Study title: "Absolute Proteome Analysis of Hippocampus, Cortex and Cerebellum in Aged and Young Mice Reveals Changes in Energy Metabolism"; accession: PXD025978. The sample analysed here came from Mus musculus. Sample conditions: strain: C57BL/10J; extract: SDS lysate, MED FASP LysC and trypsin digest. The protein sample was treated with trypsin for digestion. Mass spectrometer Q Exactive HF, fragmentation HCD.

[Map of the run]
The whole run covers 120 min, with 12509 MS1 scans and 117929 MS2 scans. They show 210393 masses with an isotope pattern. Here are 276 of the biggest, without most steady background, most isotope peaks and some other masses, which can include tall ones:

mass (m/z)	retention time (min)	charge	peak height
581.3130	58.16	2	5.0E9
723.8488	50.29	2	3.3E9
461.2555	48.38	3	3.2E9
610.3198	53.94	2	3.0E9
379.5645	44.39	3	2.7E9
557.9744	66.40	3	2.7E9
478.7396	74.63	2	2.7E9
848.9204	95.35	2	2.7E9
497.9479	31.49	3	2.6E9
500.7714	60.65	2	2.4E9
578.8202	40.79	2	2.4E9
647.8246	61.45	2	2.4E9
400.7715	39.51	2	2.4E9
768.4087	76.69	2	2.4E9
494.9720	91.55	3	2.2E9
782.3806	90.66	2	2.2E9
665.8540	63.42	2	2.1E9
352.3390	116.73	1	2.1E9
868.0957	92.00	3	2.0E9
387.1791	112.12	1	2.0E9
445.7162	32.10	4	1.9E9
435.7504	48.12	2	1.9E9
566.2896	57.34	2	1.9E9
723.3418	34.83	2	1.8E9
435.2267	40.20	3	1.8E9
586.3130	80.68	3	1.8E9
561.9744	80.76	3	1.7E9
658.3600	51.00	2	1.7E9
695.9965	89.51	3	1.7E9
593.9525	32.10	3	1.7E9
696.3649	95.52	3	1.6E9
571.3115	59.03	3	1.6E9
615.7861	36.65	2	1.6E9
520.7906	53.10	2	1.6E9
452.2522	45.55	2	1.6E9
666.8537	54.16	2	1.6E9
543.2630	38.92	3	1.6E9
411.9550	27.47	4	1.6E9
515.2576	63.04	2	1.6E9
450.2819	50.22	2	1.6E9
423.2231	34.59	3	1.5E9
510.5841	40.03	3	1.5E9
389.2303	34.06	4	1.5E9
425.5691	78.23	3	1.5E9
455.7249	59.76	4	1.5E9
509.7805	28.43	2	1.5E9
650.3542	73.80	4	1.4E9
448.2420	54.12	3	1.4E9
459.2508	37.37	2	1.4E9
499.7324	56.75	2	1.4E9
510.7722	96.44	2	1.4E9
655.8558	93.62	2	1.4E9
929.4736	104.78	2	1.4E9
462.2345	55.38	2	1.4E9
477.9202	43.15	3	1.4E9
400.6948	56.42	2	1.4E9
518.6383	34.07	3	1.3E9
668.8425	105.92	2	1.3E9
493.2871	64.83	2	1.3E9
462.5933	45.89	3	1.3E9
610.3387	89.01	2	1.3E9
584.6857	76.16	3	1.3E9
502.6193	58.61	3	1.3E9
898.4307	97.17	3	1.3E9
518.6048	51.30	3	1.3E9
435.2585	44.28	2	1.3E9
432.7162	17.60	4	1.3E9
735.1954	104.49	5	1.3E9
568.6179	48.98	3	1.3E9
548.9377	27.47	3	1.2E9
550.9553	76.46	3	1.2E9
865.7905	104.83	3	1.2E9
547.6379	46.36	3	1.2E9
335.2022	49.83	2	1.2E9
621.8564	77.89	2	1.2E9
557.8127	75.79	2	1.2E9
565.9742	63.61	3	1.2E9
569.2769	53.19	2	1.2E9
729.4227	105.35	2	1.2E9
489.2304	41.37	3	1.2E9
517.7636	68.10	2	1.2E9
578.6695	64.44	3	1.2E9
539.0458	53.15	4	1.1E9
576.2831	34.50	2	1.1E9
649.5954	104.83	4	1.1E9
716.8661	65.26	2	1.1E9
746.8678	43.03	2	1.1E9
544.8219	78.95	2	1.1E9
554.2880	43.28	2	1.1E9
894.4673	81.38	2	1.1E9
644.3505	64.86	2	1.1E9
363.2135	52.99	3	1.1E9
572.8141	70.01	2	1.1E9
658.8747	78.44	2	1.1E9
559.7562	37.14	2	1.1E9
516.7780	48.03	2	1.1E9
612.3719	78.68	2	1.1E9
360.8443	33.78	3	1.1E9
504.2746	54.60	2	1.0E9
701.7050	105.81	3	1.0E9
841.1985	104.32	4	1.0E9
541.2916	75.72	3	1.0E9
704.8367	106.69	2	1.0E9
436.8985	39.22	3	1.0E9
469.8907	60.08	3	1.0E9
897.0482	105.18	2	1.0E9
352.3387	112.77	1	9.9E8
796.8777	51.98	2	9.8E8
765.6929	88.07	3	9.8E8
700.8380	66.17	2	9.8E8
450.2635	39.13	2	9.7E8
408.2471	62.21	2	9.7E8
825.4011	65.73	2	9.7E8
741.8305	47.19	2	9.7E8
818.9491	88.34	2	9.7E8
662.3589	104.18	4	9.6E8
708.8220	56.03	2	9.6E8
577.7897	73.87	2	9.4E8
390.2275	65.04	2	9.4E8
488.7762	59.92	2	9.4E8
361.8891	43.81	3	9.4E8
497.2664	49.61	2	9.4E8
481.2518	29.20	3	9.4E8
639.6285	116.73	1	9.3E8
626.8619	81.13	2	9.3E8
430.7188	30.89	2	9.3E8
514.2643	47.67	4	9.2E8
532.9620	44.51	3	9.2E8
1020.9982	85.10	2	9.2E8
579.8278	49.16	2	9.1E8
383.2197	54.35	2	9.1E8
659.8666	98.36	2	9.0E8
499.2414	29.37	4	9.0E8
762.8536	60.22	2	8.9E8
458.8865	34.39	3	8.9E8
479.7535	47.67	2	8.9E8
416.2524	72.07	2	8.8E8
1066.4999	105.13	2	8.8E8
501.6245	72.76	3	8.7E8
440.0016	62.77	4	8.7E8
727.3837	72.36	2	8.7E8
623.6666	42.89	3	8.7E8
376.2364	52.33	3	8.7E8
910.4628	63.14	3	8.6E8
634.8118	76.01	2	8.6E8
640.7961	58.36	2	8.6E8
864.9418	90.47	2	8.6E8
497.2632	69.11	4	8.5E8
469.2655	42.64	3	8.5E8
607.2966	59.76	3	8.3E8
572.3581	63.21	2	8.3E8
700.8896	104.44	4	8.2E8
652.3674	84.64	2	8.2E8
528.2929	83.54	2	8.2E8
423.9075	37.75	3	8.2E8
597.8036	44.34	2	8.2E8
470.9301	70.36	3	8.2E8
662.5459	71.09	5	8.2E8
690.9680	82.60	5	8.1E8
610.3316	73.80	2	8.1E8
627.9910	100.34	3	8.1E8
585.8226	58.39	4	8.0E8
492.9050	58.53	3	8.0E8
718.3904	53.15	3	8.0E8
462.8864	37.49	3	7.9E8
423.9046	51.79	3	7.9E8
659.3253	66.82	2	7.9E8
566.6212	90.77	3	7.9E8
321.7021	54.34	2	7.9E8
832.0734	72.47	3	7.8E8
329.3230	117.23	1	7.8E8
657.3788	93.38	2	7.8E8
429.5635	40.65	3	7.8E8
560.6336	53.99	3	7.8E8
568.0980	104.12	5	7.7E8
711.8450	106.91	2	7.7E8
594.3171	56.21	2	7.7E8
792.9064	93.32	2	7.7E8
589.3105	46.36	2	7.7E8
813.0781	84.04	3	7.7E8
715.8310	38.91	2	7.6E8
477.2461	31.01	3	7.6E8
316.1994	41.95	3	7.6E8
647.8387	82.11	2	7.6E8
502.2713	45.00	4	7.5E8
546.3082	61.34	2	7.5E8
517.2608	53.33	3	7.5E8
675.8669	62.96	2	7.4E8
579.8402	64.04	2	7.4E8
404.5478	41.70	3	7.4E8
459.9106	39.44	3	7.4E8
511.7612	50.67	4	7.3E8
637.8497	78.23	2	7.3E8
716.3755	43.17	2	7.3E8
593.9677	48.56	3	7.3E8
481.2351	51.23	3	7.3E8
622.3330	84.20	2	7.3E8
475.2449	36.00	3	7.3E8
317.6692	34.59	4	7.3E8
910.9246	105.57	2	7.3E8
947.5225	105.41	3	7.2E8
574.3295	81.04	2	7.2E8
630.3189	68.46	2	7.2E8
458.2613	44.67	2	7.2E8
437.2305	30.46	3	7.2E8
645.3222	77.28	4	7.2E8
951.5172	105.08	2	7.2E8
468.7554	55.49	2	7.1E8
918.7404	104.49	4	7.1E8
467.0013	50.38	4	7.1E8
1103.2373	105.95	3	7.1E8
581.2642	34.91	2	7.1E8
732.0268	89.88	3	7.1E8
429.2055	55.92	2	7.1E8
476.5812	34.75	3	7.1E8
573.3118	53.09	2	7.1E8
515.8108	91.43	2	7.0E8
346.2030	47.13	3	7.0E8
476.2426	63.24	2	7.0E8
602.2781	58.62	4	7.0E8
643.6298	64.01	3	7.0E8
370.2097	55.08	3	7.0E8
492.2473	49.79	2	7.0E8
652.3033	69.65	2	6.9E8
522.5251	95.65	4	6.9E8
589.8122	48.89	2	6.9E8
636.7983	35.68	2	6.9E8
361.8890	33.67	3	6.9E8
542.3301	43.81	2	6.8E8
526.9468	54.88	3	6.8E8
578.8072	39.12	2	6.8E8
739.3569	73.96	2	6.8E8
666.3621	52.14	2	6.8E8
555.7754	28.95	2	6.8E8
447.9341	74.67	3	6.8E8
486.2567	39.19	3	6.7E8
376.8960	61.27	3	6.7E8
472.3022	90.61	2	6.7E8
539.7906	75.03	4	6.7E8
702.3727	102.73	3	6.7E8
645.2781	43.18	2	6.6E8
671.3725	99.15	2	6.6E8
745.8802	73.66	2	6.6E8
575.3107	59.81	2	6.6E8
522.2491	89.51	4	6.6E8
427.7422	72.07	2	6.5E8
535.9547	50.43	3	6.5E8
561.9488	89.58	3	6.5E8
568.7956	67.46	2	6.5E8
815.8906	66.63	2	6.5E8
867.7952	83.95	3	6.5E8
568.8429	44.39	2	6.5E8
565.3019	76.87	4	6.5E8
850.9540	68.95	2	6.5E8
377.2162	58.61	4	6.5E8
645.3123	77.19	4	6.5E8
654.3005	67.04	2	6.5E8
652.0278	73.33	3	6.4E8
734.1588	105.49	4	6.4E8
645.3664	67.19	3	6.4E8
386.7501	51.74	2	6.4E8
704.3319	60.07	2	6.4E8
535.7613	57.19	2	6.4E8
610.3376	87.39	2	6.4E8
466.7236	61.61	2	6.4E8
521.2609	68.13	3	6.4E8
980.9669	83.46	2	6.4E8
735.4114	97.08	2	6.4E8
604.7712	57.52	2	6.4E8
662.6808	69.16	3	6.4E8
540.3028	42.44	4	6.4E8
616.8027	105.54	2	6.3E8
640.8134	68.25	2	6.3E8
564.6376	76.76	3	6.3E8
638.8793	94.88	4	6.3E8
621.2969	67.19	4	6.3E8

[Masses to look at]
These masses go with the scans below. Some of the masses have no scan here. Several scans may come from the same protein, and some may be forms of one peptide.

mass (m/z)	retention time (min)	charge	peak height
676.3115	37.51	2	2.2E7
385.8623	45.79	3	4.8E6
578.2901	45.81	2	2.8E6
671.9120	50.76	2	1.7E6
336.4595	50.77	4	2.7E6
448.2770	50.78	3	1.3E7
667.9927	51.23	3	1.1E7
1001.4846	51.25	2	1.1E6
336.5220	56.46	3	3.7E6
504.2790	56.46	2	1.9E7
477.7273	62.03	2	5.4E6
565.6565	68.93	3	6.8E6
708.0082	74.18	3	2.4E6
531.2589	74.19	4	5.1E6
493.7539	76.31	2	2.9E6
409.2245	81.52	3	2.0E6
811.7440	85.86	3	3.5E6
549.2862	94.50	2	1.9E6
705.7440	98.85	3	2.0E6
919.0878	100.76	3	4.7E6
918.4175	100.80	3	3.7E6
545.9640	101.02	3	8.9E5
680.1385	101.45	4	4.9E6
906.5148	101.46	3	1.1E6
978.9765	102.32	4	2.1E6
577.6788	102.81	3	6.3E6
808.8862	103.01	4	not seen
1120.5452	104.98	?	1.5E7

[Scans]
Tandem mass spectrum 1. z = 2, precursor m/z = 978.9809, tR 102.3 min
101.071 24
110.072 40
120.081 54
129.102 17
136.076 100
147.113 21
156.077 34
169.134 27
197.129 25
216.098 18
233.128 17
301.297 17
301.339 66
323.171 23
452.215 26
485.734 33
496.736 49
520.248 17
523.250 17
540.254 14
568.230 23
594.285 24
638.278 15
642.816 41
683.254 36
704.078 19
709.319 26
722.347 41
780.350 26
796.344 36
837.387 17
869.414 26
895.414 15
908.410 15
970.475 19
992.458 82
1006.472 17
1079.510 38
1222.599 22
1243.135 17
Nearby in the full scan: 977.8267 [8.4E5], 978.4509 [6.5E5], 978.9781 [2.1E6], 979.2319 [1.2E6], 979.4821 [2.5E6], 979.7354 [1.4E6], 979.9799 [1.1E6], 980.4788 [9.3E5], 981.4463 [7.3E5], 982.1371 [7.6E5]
Peak identities: -
Putative peptide: not identified

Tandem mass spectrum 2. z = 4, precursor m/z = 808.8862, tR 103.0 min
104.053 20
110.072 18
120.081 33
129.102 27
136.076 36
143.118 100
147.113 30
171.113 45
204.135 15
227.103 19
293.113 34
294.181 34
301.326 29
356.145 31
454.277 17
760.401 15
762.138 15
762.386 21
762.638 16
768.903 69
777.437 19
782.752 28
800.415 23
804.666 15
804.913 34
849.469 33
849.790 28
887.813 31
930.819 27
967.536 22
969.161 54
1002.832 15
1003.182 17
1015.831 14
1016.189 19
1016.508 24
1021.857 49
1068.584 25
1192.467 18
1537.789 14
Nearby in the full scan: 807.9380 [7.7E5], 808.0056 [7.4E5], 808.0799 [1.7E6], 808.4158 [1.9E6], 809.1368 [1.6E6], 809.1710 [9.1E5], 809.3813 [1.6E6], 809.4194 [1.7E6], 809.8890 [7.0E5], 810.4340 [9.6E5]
Peak identities:
147.11  y1 +K
204.14  y2 +G
454.28  y4 +HL
967.54  y9
1068.58  y10 +T
768.90  y14 2+
1192.47  b11
129.10  y1-H2O
356.15  PEE internal
104.05  Imm-M
110.07  Imm-H
120.08  Imm-F
136.08  Imm-Y
Putative peptide: MGEDM(ox)HTIGFGIYEVPEELTGQTNIHLGK
Conf.: 60%
Other possibilities: M(ox)GEDMHTIGFGIYEVPEELTGQTNIHLGK (30%)
Protein: Calpain-2 catalytic subunit (Capn2, O08529)

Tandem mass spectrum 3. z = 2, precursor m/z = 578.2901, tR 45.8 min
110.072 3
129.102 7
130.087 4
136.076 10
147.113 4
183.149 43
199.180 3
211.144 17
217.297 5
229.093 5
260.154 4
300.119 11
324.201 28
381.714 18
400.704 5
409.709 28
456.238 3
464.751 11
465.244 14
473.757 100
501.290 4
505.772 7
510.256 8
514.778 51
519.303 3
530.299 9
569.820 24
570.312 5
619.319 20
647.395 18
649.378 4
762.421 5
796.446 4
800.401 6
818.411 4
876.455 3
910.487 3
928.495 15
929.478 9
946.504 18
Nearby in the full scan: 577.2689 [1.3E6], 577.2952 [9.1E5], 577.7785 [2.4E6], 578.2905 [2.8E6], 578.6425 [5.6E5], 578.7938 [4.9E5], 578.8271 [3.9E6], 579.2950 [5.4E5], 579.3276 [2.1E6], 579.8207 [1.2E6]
Peak identities:
147.11  y1 +K
649.38  y5
796.45  y6 +F
229.09  b2 +NN
129.10  y1-H2O
130.09  y1-NH3
Putative peptide: NNMFAQFRK
Conf.: 90%
Protein: Exocyst complex component 6B (Exoc6b, A6H5Z3)

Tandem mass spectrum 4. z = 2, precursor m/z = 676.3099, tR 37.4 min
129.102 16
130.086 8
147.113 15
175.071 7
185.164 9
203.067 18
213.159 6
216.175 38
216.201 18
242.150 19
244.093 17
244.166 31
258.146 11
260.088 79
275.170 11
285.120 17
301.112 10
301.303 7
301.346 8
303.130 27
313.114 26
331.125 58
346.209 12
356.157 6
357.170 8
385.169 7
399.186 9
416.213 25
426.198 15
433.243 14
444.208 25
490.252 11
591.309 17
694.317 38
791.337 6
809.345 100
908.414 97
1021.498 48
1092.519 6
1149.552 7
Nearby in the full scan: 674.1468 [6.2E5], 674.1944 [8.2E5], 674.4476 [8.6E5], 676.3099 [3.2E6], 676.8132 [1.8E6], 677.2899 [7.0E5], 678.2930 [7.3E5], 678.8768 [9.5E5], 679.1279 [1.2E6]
Peak identities:
147.11  y1 +K
275.17  y2 +Q
346.21  y3 +A
433.24  y4 +S
591.31  y6 +GT
694.32  y7 +C
809.35  y8 +D
908.41  y9 +V
1021.50  y10 +L
1149.55  y12 +GA
203.07  b2 +SD
260.09  b3 +G
331.13  b4 +A
444.21  b5 +L
129.10  y1-H2O
130.09  y1-NH3
258.15  y2-NH3
416.21  y4-NH3
791.34  y8-H2O
313.11  b4-H2O
426.20  b5-H2O
175.07  a2
303.13  a4
185.16  LV-CO internal
213.16  LV internal
242.15  GAL internal
244.09  DGA internal
Putative peptide: SDGALVDCGTSAQK
Conf.: 99%
Protein: Sepiapterin reductase (Spr, Q64105)

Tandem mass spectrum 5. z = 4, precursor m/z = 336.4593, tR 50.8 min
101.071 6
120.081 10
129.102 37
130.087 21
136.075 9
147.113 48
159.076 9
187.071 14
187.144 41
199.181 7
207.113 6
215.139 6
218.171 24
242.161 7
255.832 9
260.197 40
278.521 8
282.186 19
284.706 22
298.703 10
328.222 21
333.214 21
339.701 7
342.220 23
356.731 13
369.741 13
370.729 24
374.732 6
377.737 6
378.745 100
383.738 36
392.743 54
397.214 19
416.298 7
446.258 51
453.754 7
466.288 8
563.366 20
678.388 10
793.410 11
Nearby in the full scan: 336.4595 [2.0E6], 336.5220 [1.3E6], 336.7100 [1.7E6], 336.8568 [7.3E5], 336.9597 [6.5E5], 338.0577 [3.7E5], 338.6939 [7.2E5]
Peak identities:
147.11  y1 +K
260.20  y2 +L
446.26  y4 +GE
242.16  b4 2+
298.70  b5 2+ +L
342.22  b6 2+ +S
392.74  b7 2+ +T
129.10  y1-H2O
130.09  y1-NH3
466.29  b4-NH3
333.21  b6-H2O 2+
383.74  b7-H2O 2+
Putative peptide: RRLGLSTLGELK
Conf.: 99%
Protein: Tumor protein D54 (Tpd52l2, Q9CYZ2)

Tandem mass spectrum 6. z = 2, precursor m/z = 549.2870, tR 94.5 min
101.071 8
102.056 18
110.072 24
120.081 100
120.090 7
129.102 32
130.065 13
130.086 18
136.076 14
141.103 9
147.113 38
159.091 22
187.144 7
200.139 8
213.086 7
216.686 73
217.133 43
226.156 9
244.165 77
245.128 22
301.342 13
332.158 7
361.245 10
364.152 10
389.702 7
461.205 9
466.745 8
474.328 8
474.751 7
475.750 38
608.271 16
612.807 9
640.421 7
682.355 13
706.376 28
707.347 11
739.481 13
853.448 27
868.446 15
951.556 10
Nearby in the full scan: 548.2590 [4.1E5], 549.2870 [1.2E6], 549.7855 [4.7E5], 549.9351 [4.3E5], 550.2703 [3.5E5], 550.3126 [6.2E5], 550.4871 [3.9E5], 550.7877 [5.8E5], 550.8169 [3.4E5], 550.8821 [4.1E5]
Peak identities:
147.11  y1 +K
244.17  y2 +P
706.38  y6
853.45  y7 +F
475.75  y8 2+ +P
245.13  b2 +FP
608.27  b5 +FSE
129.10  y1-H2O
130.09  y1-NH3
226.16  y2-H2O
466.75  y8-H2O 2+
217.13  a2
332.16  PFS internal
364.15  FSE internal
461.21  PFSE internal
102.06  Imm-E
120.08  Imm-F
Putative peptide: FPFSEFVPK
Conf.: 99%
Protein: Exocyst complex component 6B (Exoc6b, A6H5Z3)

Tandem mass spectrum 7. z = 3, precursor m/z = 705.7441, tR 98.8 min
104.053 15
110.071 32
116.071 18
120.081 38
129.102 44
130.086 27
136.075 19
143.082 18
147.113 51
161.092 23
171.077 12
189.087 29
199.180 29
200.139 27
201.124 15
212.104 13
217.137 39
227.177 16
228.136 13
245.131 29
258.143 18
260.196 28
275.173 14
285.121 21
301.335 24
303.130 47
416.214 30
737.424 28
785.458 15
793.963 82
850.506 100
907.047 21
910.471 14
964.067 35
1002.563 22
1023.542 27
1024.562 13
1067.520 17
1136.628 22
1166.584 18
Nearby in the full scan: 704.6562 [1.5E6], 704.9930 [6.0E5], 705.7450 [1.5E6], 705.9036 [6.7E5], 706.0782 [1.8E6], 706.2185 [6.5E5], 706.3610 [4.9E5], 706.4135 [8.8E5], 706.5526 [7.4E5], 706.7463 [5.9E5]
Peak identities:
147.11  y1 +K
260.20  y2 +I
1002.56  y9
737.42  y13 2+
793.96  y14 2+ +L
850.51  y15 2+ +L
907.05  y16 2+ +L
964.07  y17 2+ +N
189.09  b2 +ST
303.13  b3 +N
416.21  b4 +L
129.10  y1-H2O
130.09  y1-NH3
785.46  y14-NH3 2+
171.08  b2-H2O
285.12  b3-H2O
161.09  a2
199.18  LL-CO internal
200.14  NL-CO internal
201.12  LS internal
227.18  LL internal
228.14  NL internal
Putative peptide: STNLLLTRTLSNSLQNVIK
Conf.: 90%
Protein: Exocyst complex component 6B (Exoc6b, A6H5Z3)

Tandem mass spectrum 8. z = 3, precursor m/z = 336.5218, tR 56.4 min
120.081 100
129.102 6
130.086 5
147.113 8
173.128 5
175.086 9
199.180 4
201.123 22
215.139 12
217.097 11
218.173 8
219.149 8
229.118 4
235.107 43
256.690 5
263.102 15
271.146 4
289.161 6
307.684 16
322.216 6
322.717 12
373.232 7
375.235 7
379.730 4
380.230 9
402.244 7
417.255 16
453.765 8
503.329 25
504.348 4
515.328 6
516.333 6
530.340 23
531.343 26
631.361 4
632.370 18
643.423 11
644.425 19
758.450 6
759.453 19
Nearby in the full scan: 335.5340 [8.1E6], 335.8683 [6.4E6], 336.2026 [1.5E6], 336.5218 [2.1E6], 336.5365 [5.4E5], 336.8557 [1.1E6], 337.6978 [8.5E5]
Peak identities:
147.11  y1 +K
503.33  y4 +SIR
632.37  y5 +E
373.23  y6 2+ +L
263.10  b2 +DF
129.10  y1-H2O
130.09  y1-NH3
307.68  y5-H2O 2+
235.11  a2
173.13  SI-CO internal
201.12  SI internal
120.08  Imm-F
Putative peptide: DFLESIRK
Conf.: 99%
Protein: Exocyst complex component 6B (Exoc6b, A6H5Z3)
Likely also present: VFDLLNRK (3+, m/z 335.53): y3 417.26, y4 530.34, y5 643.42, y6 758.45

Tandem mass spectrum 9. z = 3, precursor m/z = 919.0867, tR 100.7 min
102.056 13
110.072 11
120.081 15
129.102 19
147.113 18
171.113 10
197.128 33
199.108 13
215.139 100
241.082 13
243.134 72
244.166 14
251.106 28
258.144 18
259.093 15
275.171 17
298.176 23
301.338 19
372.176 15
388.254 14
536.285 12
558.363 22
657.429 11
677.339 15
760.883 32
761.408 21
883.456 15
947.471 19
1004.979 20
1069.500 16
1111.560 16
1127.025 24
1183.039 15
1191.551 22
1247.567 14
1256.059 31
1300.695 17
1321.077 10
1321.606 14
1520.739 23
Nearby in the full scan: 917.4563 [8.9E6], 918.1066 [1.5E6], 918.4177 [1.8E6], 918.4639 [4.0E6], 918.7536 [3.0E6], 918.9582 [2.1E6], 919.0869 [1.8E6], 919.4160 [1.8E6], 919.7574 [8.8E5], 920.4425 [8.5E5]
Peak identities:
147.11  y1 +K
275.17  y2 +Q
388.25  y3 +I
558.36  y5 +GL
657.43  y6 +V
947.47  y17 2+
1004.98  y18 2+ +D
1069.50  y19 2+ +E
1127.03  y20 2+ +D
1191.55  y21 2+ +E
1256.06  y22 2+ +E
243.13  b2 +LE
372.18  b3 +E
129.10  y1-H2O
258.14  y2-NH3
1183.04  y21-NH3 2+
215.14  a2
171.11  GL internal
241.08  EE-H2O internal
259.09  EE internal
102.06  Imm-E
120.08  Imm-F
Putative peptide: LEEEDEDEEDGERGCTFLVGLIQK at M+2
Conf.: 90%
Protein: Calpain-2 catalytic subunit (Capn2, O08529)

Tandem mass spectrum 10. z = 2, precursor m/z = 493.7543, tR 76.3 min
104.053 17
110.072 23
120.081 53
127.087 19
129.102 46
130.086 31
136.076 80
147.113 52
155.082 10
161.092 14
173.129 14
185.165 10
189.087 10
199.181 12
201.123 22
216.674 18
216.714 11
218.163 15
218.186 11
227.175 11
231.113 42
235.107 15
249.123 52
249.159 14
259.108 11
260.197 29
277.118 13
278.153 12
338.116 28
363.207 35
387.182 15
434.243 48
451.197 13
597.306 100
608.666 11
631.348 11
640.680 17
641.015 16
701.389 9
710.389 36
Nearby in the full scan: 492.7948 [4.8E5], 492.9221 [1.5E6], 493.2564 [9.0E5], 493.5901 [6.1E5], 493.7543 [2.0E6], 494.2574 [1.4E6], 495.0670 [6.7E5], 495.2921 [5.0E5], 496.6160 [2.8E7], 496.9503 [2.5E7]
Peak identities:
147.11  y1 +K
260.20  y2 +L
363.21  y3 +C
434.24  y4 +A
597.31  y5 +Y
710.39  y6 +I
277.12  b2 +EF
129.10  y1-H2O
130.09  y1-NH3
259.11  b2-H2O
249.12  a2
235.11  YA internal
338.12  YAC internal
120.08  Imm-F
136.08  Imm-Y
Putative peptide: EFIYACLK
Conf.: 99%
Protein: Exocyst complex component 6B (Exoc6b, A6H5Z3)

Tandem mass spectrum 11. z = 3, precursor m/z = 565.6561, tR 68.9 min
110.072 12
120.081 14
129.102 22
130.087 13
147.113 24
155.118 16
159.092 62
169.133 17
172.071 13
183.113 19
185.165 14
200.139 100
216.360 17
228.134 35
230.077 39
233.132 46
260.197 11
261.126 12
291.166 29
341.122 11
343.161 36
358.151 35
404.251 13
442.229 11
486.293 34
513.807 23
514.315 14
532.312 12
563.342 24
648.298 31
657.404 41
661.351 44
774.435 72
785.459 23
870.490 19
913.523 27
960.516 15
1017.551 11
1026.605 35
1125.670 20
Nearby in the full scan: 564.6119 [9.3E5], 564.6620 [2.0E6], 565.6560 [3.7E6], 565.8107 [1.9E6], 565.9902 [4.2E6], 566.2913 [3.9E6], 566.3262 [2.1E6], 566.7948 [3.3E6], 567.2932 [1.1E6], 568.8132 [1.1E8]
Peak identities:
147.11  y1 +K
291.17  y3 +GS
404.25  y4 +I
657.40  y6 +PR
785.46  y7 +Q
913.52  y8 +Q
1026.61  y9 +L
513.81  y9 2+
1125.67  y10 +V
563.34  y10 2+
228.13  b2 +NL
343.16  b3 +D
129.10  y1-H2O
130.09  y1-NH3
200.14  a2
230.08  DN internal
442.23  DNIV internal
Putative peptide: NLDNIVLQQPRIGSK
Conf.: 99%
Protein: Exocyst complex component 6B (Exoc6b, A6H5Z3)
Likely also present: NGWLEQISGK (2+, m/z 566.29): b2 172.07, b3 358.15, y5 532.31, y6 661.35, y7 774.44, y8 960.52

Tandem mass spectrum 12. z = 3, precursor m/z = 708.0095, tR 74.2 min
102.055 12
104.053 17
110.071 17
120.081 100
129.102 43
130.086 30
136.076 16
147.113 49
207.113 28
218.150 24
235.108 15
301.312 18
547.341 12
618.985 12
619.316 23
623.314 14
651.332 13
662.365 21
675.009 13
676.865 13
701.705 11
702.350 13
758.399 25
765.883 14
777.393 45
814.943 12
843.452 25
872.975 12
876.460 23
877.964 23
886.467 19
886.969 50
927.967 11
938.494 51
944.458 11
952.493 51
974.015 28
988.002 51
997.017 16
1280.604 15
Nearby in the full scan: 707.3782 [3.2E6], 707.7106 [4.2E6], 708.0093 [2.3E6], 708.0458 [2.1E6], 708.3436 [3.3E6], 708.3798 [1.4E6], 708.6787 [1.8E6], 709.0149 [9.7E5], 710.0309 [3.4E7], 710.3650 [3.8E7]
Peak identities:
147.11  y1 +K
547.34  y4 +MIR
662.37  y5 +D
777.39  y6 +D
876.46  y7 +V
1280.60  y11
765.88  y13 2+ +HL
944.46  y16 2+ +EDL
235.11  b2 +FS
129.10  y1-H2O
130.09  y1-NH3
207.11  a2
102.06  Imm-E
104.05  Imm-M
110.07  Imm-H
120.08  Imm-F
Putative peptide: FSEDLHLSSTEVDDMIRK
Conf.: 90%
Protein: Exocyst complex component 6B (Exoc6b, A6H5Z3)

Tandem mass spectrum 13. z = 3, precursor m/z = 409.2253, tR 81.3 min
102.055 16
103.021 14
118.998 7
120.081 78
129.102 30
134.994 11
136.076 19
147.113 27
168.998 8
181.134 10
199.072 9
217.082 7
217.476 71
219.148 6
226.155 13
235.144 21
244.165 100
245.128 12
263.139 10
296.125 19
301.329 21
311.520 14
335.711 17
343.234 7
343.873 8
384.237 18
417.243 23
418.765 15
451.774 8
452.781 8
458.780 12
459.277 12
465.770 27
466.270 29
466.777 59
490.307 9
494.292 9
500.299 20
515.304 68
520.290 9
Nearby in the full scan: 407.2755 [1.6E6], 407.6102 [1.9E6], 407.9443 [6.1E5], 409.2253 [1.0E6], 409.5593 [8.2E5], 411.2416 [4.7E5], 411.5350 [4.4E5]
Peak identities:
147.11  y1 +K
244.17  y2 +P
343.23  y3 +V
490.31  y4 +F
520.29  b4
129.10  y1-H2O
226.16  y2-H2O
102.06  Imm-E
120.08  Imm-F
Putative peptide: KFPFSEFVPK
Conf.: 99%
Protein: Exocyst complex component 6B (Exoc6b, A6H5Z3)

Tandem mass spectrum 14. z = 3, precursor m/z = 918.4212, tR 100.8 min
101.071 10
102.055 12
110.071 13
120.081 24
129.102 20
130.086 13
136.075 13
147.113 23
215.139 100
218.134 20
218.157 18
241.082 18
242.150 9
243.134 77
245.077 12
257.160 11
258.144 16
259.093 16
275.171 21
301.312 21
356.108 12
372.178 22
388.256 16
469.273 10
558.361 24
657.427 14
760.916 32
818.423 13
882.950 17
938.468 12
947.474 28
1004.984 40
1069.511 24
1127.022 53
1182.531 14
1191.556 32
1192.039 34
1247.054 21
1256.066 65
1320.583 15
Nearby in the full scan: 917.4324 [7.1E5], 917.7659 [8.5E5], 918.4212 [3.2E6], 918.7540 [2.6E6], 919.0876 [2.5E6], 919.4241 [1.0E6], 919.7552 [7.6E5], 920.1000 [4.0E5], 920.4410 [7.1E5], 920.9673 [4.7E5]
Peak identities:
147.11  y1 +K
275.17  y2 +Q
388.26  y3 +I
558.36  y5 +GL
657.43  y6 +V
760.92  y14 2+
818.42  y15 2+ +D
882.95  y16 2+ +E
947.47  y17 2+ +E
1004.98  y18 2+ +D
1069.51  y19 2+ +E
1127.02  y20 2+ +D
1191.56  y21 2+ +E
1256.07  y22 2+ +E
1320.58  y23 2+ +E
243.13  b2 +LE
372.18  b3 +E
129.10  y1-H2O
130.09  y1-NH3
257.16  y2-H2O
258.14  y2-NH3
938.47  y17-H2O 2+
1182.53  y21-H2O 2+
1247.05  y22-H2O 2+
215.14  a2
241.08  EE-H2O internal
242.15  IQ internal
245.08  ED internal
259.09  EE internal
101.07  Imm-Q
102.06  Imm-E
120.08  Imm-F
Putative peptide: LEEEDEDEEDGERGCTFLVGLIQK
Conf.: 99%
Protein: Calpain-2 catalytic subunit (Capn2, O08529)

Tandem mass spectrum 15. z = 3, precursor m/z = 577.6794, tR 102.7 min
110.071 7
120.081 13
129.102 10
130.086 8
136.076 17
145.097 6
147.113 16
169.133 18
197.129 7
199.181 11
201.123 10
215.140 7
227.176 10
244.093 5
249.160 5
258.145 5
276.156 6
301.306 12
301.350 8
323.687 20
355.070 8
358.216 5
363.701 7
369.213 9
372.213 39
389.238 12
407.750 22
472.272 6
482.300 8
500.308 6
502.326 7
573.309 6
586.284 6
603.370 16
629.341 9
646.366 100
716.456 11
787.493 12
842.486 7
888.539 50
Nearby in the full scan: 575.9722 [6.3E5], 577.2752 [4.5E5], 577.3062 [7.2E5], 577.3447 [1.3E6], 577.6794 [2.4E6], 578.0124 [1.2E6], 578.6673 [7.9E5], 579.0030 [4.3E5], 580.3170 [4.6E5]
Peak identities:
147.11  y1 +K
276.16  y2 +E
389.24  y3 +L
502.33  y4 +L
603.37  y5 +T
716.46  y6 +L
787.49  y7 +A
888.54  y8 +T
646.37  b5
323.69  b5 2+
372.21  b6 2+ +P
842.49  b7 +V
472.27  b8 2+ +T
129.10  y1-H2O
130.09  y1-NH3
258.15  y2-H2O
629.34  b5-NH3
363.70  b6-NH3 2+
249.16  a2
169.13  PV-CO internal
197.13  PV internal
199.18  LL-CO internal
201.12  VT internal
215.14  LT internal
227.18  LL internal
369.21  PVTA internal
482.30  PVTAL internal
136.08  Imm-Y
Putative peptide: YLRVNPVTALTLLEK at M+1
Conf.: 99%
Protein: Exocyst complex component 6B (Exoc6b, A6H5Z3)

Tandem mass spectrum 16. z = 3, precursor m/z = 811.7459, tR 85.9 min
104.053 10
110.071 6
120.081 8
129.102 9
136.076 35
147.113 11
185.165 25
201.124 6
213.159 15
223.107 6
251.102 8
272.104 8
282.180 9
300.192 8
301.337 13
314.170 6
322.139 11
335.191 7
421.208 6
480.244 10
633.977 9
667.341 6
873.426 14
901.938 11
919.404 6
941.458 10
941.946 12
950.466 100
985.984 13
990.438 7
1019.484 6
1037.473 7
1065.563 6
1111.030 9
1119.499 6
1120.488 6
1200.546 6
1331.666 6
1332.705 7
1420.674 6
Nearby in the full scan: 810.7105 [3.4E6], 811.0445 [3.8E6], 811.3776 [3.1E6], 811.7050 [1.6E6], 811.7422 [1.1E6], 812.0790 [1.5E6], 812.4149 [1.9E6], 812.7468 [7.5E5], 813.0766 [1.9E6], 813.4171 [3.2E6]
Peak identities:
147.11  y1 +K
335.19  y3 +TS
1420.67  y12
873.43  y15 2+ +PLD
901.94  y16 2+ +G
950.47  y17 2+ +P
985.98  y18 2+ +A
1111.03  y20 2+ +SY
213.16  b2 +VL
300.19  b3 +S
129.10  y1-H2O
941.46  y17-H2O 2+
941.95  y17-NH3 2+
282.18  b3-H2O
185.17  a2
201.12  LS internal
223.11  SY-CO internal
251.10  SY internal
322.14  SYA internal
480.24  PGPLD internal
104.05  Imm-M
136.08  Imm-Y
Putative peptide: VLSYAPGPLDNDMQQLARETSK
Conf.: 90%
Protein: Sepiapterin reductase (Spr, Q64105)

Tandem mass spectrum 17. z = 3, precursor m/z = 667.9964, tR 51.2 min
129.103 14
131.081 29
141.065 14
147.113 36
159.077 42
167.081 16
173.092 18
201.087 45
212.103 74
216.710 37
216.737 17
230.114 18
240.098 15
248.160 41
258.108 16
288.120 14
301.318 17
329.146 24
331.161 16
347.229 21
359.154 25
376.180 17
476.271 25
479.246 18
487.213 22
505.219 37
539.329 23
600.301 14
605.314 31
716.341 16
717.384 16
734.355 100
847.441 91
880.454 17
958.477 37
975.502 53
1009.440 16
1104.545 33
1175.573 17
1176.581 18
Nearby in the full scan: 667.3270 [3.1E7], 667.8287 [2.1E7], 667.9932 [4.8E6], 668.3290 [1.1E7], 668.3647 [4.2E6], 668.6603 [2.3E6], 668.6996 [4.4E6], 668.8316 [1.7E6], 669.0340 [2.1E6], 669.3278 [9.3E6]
Peak identities:
147.11  y1 +K
717.38  y6
880.45  y7 +Y
376.18  b7 2+
1009.44  b9 +EE
505.22  b9 2+
129.10  y1-H2O
159.08  a2
Putative peptide: DARHAAEEEIYTNLNQK
Conf.: 90%
Protein: Exocyst complex component 6B (Exoc6b, A6H5Z3)
Likely also present: ASAEQIEEEVTK (2+, m/z 667.33): b3 230.11, y2 248.16, y3 347.23, b4 359.15, y4 476.27, b5 487.21, b6 600.30, y5 605.31, y6 734.36, y7 847.44, y8 975.50, y9 1104.55, y10 1175.57

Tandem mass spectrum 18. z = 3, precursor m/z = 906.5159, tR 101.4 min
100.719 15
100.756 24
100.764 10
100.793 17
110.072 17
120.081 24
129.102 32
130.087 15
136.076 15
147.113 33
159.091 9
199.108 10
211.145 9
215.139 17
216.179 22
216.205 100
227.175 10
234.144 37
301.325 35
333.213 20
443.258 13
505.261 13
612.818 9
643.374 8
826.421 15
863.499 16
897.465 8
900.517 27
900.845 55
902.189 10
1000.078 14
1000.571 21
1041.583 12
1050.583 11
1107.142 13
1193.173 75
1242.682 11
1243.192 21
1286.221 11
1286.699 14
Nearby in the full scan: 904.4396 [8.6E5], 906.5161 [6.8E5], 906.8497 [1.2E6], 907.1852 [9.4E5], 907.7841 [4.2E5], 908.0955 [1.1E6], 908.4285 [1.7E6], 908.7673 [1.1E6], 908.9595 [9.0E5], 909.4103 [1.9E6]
Peak identities:
147.11  y1 +K
234.14  y2 +S
333.21  y3 +V
505.26  y5 +GD
1000.08  b18 2+
1107.14  b20 2+ +TL
1193.17  b22 2+ +GD
1286.22  b24 2+ +VS
129.10  y1-H2O
130.09  y1-NH3
863.50  b15-NH3 2+
1041.58  b19-H2O 2+
215.14  a2
900.52  parent-H2O 3+
900.85  parent-NH3 3+
211.15  LP internal
227.18  LL internal
1000.57  b18 2+ M+1
Putative peptide: ELPRPEGLQRLLLINNAATLGDVSK
Conf.: 90%
Protein: Sepiapterin reductase (Spr, Q64105)

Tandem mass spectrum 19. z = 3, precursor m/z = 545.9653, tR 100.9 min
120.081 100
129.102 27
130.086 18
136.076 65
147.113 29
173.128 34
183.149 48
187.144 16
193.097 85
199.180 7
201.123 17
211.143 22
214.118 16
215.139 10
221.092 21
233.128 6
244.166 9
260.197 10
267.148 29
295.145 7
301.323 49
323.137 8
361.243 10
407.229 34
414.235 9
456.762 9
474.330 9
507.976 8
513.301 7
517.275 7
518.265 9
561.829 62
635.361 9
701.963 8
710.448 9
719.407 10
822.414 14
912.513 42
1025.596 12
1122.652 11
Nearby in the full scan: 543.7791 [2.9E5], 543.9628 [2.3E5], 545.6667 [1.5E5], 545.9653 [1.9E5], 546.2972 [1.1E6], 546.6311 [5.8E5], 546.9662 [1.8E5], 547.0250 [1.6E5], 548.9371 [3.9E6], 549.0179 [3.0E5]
Peak identities:
147.11  y1 +K
407.23  y3 +PY
719.41  y6 +ALQ
822.41  y7 +C
201.12  b2 +TV
414.24  b4 +VN
129.10  y1-H2O
130.09  y1-NH3
517.28  y4-H2O
518.27  y4-NH3
173.13  a2
136.08  Imm-Y
Putative peptide: TVVNISSLCALQPYK
Conf.: 90%
Protein: Sepiapterin reductase (Spr, Q64105)

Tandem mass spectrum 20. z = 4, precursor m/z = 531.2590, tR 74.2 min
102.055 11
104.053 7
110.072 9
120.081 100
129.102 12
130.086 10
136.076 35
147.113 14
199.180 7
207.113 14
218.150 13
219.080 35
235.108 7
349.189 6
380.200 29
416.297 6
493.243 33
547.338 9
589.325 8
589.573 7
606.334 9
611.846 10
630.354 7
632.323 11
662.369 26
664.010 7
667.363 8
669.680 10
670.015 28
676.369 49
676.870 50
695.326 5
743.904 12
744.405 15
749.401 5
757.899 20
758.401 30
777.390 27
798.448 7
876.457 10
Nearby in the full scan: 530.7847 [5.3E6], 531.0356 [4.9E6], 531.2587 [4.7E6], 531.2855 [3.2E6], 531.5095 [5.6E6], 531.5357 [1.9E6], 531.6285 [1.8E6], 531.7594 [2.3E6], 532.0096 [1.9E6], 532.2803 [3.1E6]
The same neutral mass as scan 12, at another charge and at about the same time. Recurring here: scan 12's b2, y1, y4, y5, y6 and y7.
Peak identities:
147.11  y1 +K
416.30  y3 +IR
547.34  y4 +M
662.37  y5 +D
777.39  y6 +D
876.46  y7 +V
235.11  b2 +FS
129.10  y1-H2O
130.09  y1-NH3
207.11  a2
102.06  Imm-E
104.05  Imm-M
110.07  Imm-H
120.08  Imm-F
Putative peptide: FSEDLHLSSTEVDDMIRK
Conf.: 90%
Protein: Exocyst complex component 6B (Exoc6b, A6H5Z3)

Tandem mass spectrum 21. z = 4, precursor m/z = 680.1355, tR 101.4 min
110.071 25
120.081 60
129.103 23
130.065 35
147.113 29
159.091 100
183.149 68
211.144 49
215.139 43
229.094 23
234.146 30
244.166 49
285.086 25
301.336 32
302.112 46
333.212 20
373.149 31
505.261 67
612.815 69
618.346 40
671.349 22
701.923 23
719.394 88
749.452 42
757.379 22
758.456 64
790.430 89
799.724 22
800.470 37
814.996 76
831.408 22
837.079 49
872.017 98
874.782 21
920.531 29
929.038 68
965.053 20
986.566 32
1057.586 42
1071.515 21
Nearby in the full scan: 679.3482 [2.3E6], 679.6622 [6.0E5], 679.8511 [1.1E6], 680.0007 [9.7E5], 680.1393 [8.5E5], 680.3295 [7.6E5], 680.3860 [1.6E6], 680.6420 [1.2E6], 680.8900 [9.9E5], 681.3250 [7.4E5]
The same neutral mass as scan 18, in a different charge state and at about the same time. Shared peaks include scan 18's y1, y2, y3 and y5.
Peak identities:
147.11  y1 +K
234.15  y2 +S
333.21  y3 +V
505.26  y5 +GD
618.35  y6 +L
719.39  y7 +T
790.43  y8 +A
758.46  b13 2+
815.00  b14 2+ +I
872.02  b15 2+ +N
929.04  b16 2+ +N
129.10  y1-H2O
749.45  b13-H2O 2+
920.53  b16-NH3 2+
215.14  a2
183.15  LP-CO internal
211.14  LP internal
229.09  NN internal
Putative peptide: ELPRPEGLQRLLLINNAATLGDVSK
Conf.: 99%
Protein: Sepiapterin reductase (Spr, Q64105)

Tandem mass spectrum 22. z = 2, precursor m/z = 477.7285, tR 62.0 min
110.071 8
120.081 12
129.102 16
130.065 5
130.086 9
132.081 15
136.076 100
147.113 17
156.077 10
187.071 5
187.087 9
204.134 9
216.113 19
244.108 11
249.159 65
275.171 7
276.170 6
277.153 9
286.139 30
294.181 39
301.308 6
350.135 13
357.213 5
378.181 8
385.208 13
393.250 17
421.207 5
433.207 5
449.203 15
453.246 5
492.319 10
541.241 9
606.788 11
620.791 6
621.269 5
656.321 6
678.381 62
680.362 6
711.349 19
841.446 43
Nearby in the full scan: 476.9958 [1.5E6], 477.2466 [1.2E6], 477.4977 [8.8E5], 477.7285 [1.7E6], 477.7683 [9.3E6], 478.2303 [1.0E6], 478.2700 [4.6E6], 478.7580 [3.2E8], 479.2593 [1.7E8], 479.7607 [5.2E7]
Peak identities:
147.11  y1 +K
204.13  y2 +G
275.17  y3 +A
378.18  y4 +C
541.24  y5 +Y
711.35  y7 +GL
244.11  b2 +GW
129.10  y1-H2O
130.09  y1-NH3
216.11  a2
136.08  Imm-Y
Putative peptide: GWGLYCAGK
Conf.: 99%
Protein: Sepiapterin reductase (Spr, Q64105)
Likely also present: IYGEVVFK (2+, m/z 477.77): b2 277.15, y2 294.18, y3 393.25, y4 492.32, y6 678.38, y7 841.45

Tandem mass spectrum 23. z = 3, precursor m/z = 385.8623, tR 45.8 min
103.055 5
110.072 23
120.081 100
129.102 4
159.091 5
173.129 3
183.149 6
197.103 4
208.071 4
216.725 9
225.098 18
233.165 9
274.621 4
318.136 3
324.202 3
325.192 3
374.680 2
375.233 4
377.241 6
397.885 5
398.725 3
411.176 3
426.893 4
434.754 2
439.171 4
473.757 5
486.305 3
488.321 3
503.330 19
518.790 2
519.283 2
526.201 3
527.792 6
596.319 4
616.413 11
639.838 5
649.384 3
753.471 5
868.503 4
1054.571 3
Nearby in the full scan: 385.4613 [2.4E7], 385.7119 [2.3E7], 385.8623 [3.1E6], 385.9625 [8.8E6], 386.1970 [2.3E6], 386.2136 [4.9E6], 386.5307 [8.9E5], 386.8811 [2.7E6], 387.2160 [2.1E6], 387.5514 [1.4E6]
Peak identities:
649.38  y5
325.19  y5 2+
398.73  y6 2+ +F
129.10  y1-H2O
120.08  Imm-F
Putative peptide: NNMFAQFRK
Conf.: 90%
Protein: Exocyst complex component 6B (Exoc6b, A6H5Z3)
Likely also present: FLSHWDHITRVK (4+, m/z 385.46): y4 503.33, y5 616.41, y6 753.47, y7 868.50

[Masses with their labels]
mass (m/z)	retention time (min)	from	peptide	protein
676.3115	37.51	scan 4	SDGALVDCGTSAQK	Spr
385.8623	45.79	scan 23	NNMFAQFRK	Exoc6b
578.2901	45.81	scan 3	NNMFAQFRK	Exoc6b
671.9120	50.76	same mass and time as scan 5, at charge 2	RRLGLSTLGELK	Tpd52l2
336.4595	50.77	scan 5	RRLGLSTLGELK	Tpd52l2
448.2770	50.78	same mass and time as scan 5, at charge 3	RRLGLSTLGELK	Tpd52l2
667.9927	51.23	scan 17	DARHAAEEEIYTNLNQK	Exoc6b
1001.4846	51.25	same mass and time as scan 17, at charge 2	DARHAAEEEIYTNLNQK	Exoc6b
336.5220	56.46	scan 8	DFLESIRK	Exoc6b
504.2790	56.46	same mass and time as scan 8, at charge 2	DFLESIRK	Exoc6b
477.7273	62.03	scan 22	GWGLYCAGK	Spr
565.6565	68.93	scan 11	NLDNIVLQQPRIGSK	Exoc6b
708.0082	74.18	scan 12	FSEDLHLSSTEVDDMIRK	Exoc6b
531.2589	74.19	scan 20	FSEDLHLSSTEVDDMIRK	Exoc6b
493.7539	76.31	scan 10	EFIYACLK	Exoc6b
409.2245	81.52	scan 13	KFPFSEFVPK	Exoc6b
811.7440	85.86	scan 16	VLSYAPGPLDNDMQQLARETSK	Spr
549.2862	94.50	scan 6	FPFSEFVPK	Exoc6b
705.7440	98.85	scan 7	STNLLLTRTLSNSLQNVIK	Exoc6b
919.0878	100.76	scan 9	LEEEDEDEEDGERGCTFLVGLIQK at M+2	Capn2
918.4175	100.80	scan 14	LEEEDEDEEDGERGCTFLVGLIQK	Capn2
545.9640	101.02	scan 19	TVVNISSLCALQPYK	Spr
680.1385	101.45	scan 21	ELPRPEGLQRLLLINNAATLGDVSK	Spr
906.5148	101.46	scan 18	ELPRPEGLQRLLLINNAATLGDVSK	Spr
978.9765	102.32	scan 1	unassigned	-
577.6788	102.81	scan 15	YLRVNPVTALTLLEK at M+1	Exoc6b
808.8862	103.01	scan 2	MGEDM(ox)HTIGFGIYEVPEELTGQTNIHLGK (site uncertain)	Capn2
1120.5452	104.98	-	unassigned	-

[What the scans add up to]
- Scans 2, 9 and 14: 2 peptides of Calpain-2 catalytic subunit (Capn2, O08529). These scans cover residues 391-414 and 422-450 of its 700 residues.
- Scans 3, 6, 7, 8, 10, 11, 12, 13, 15, 17, 20 and 23: 10 peptides of Exocyst complex component 6B (Exoc6b, A6H5Z3). These scans cover residues 203-210, 228-242, 486-495, 502-546, 600-616, 755-769 and 777-785 of its 810 residues.
- Scans 4, 16, 18, 19, 21 and 22: 5 peptides of Sepiapterin reductase (Spr, Q64105). These scans cover residues 86-110, 152-175, 194-215 and 228-241 of its 261 residues.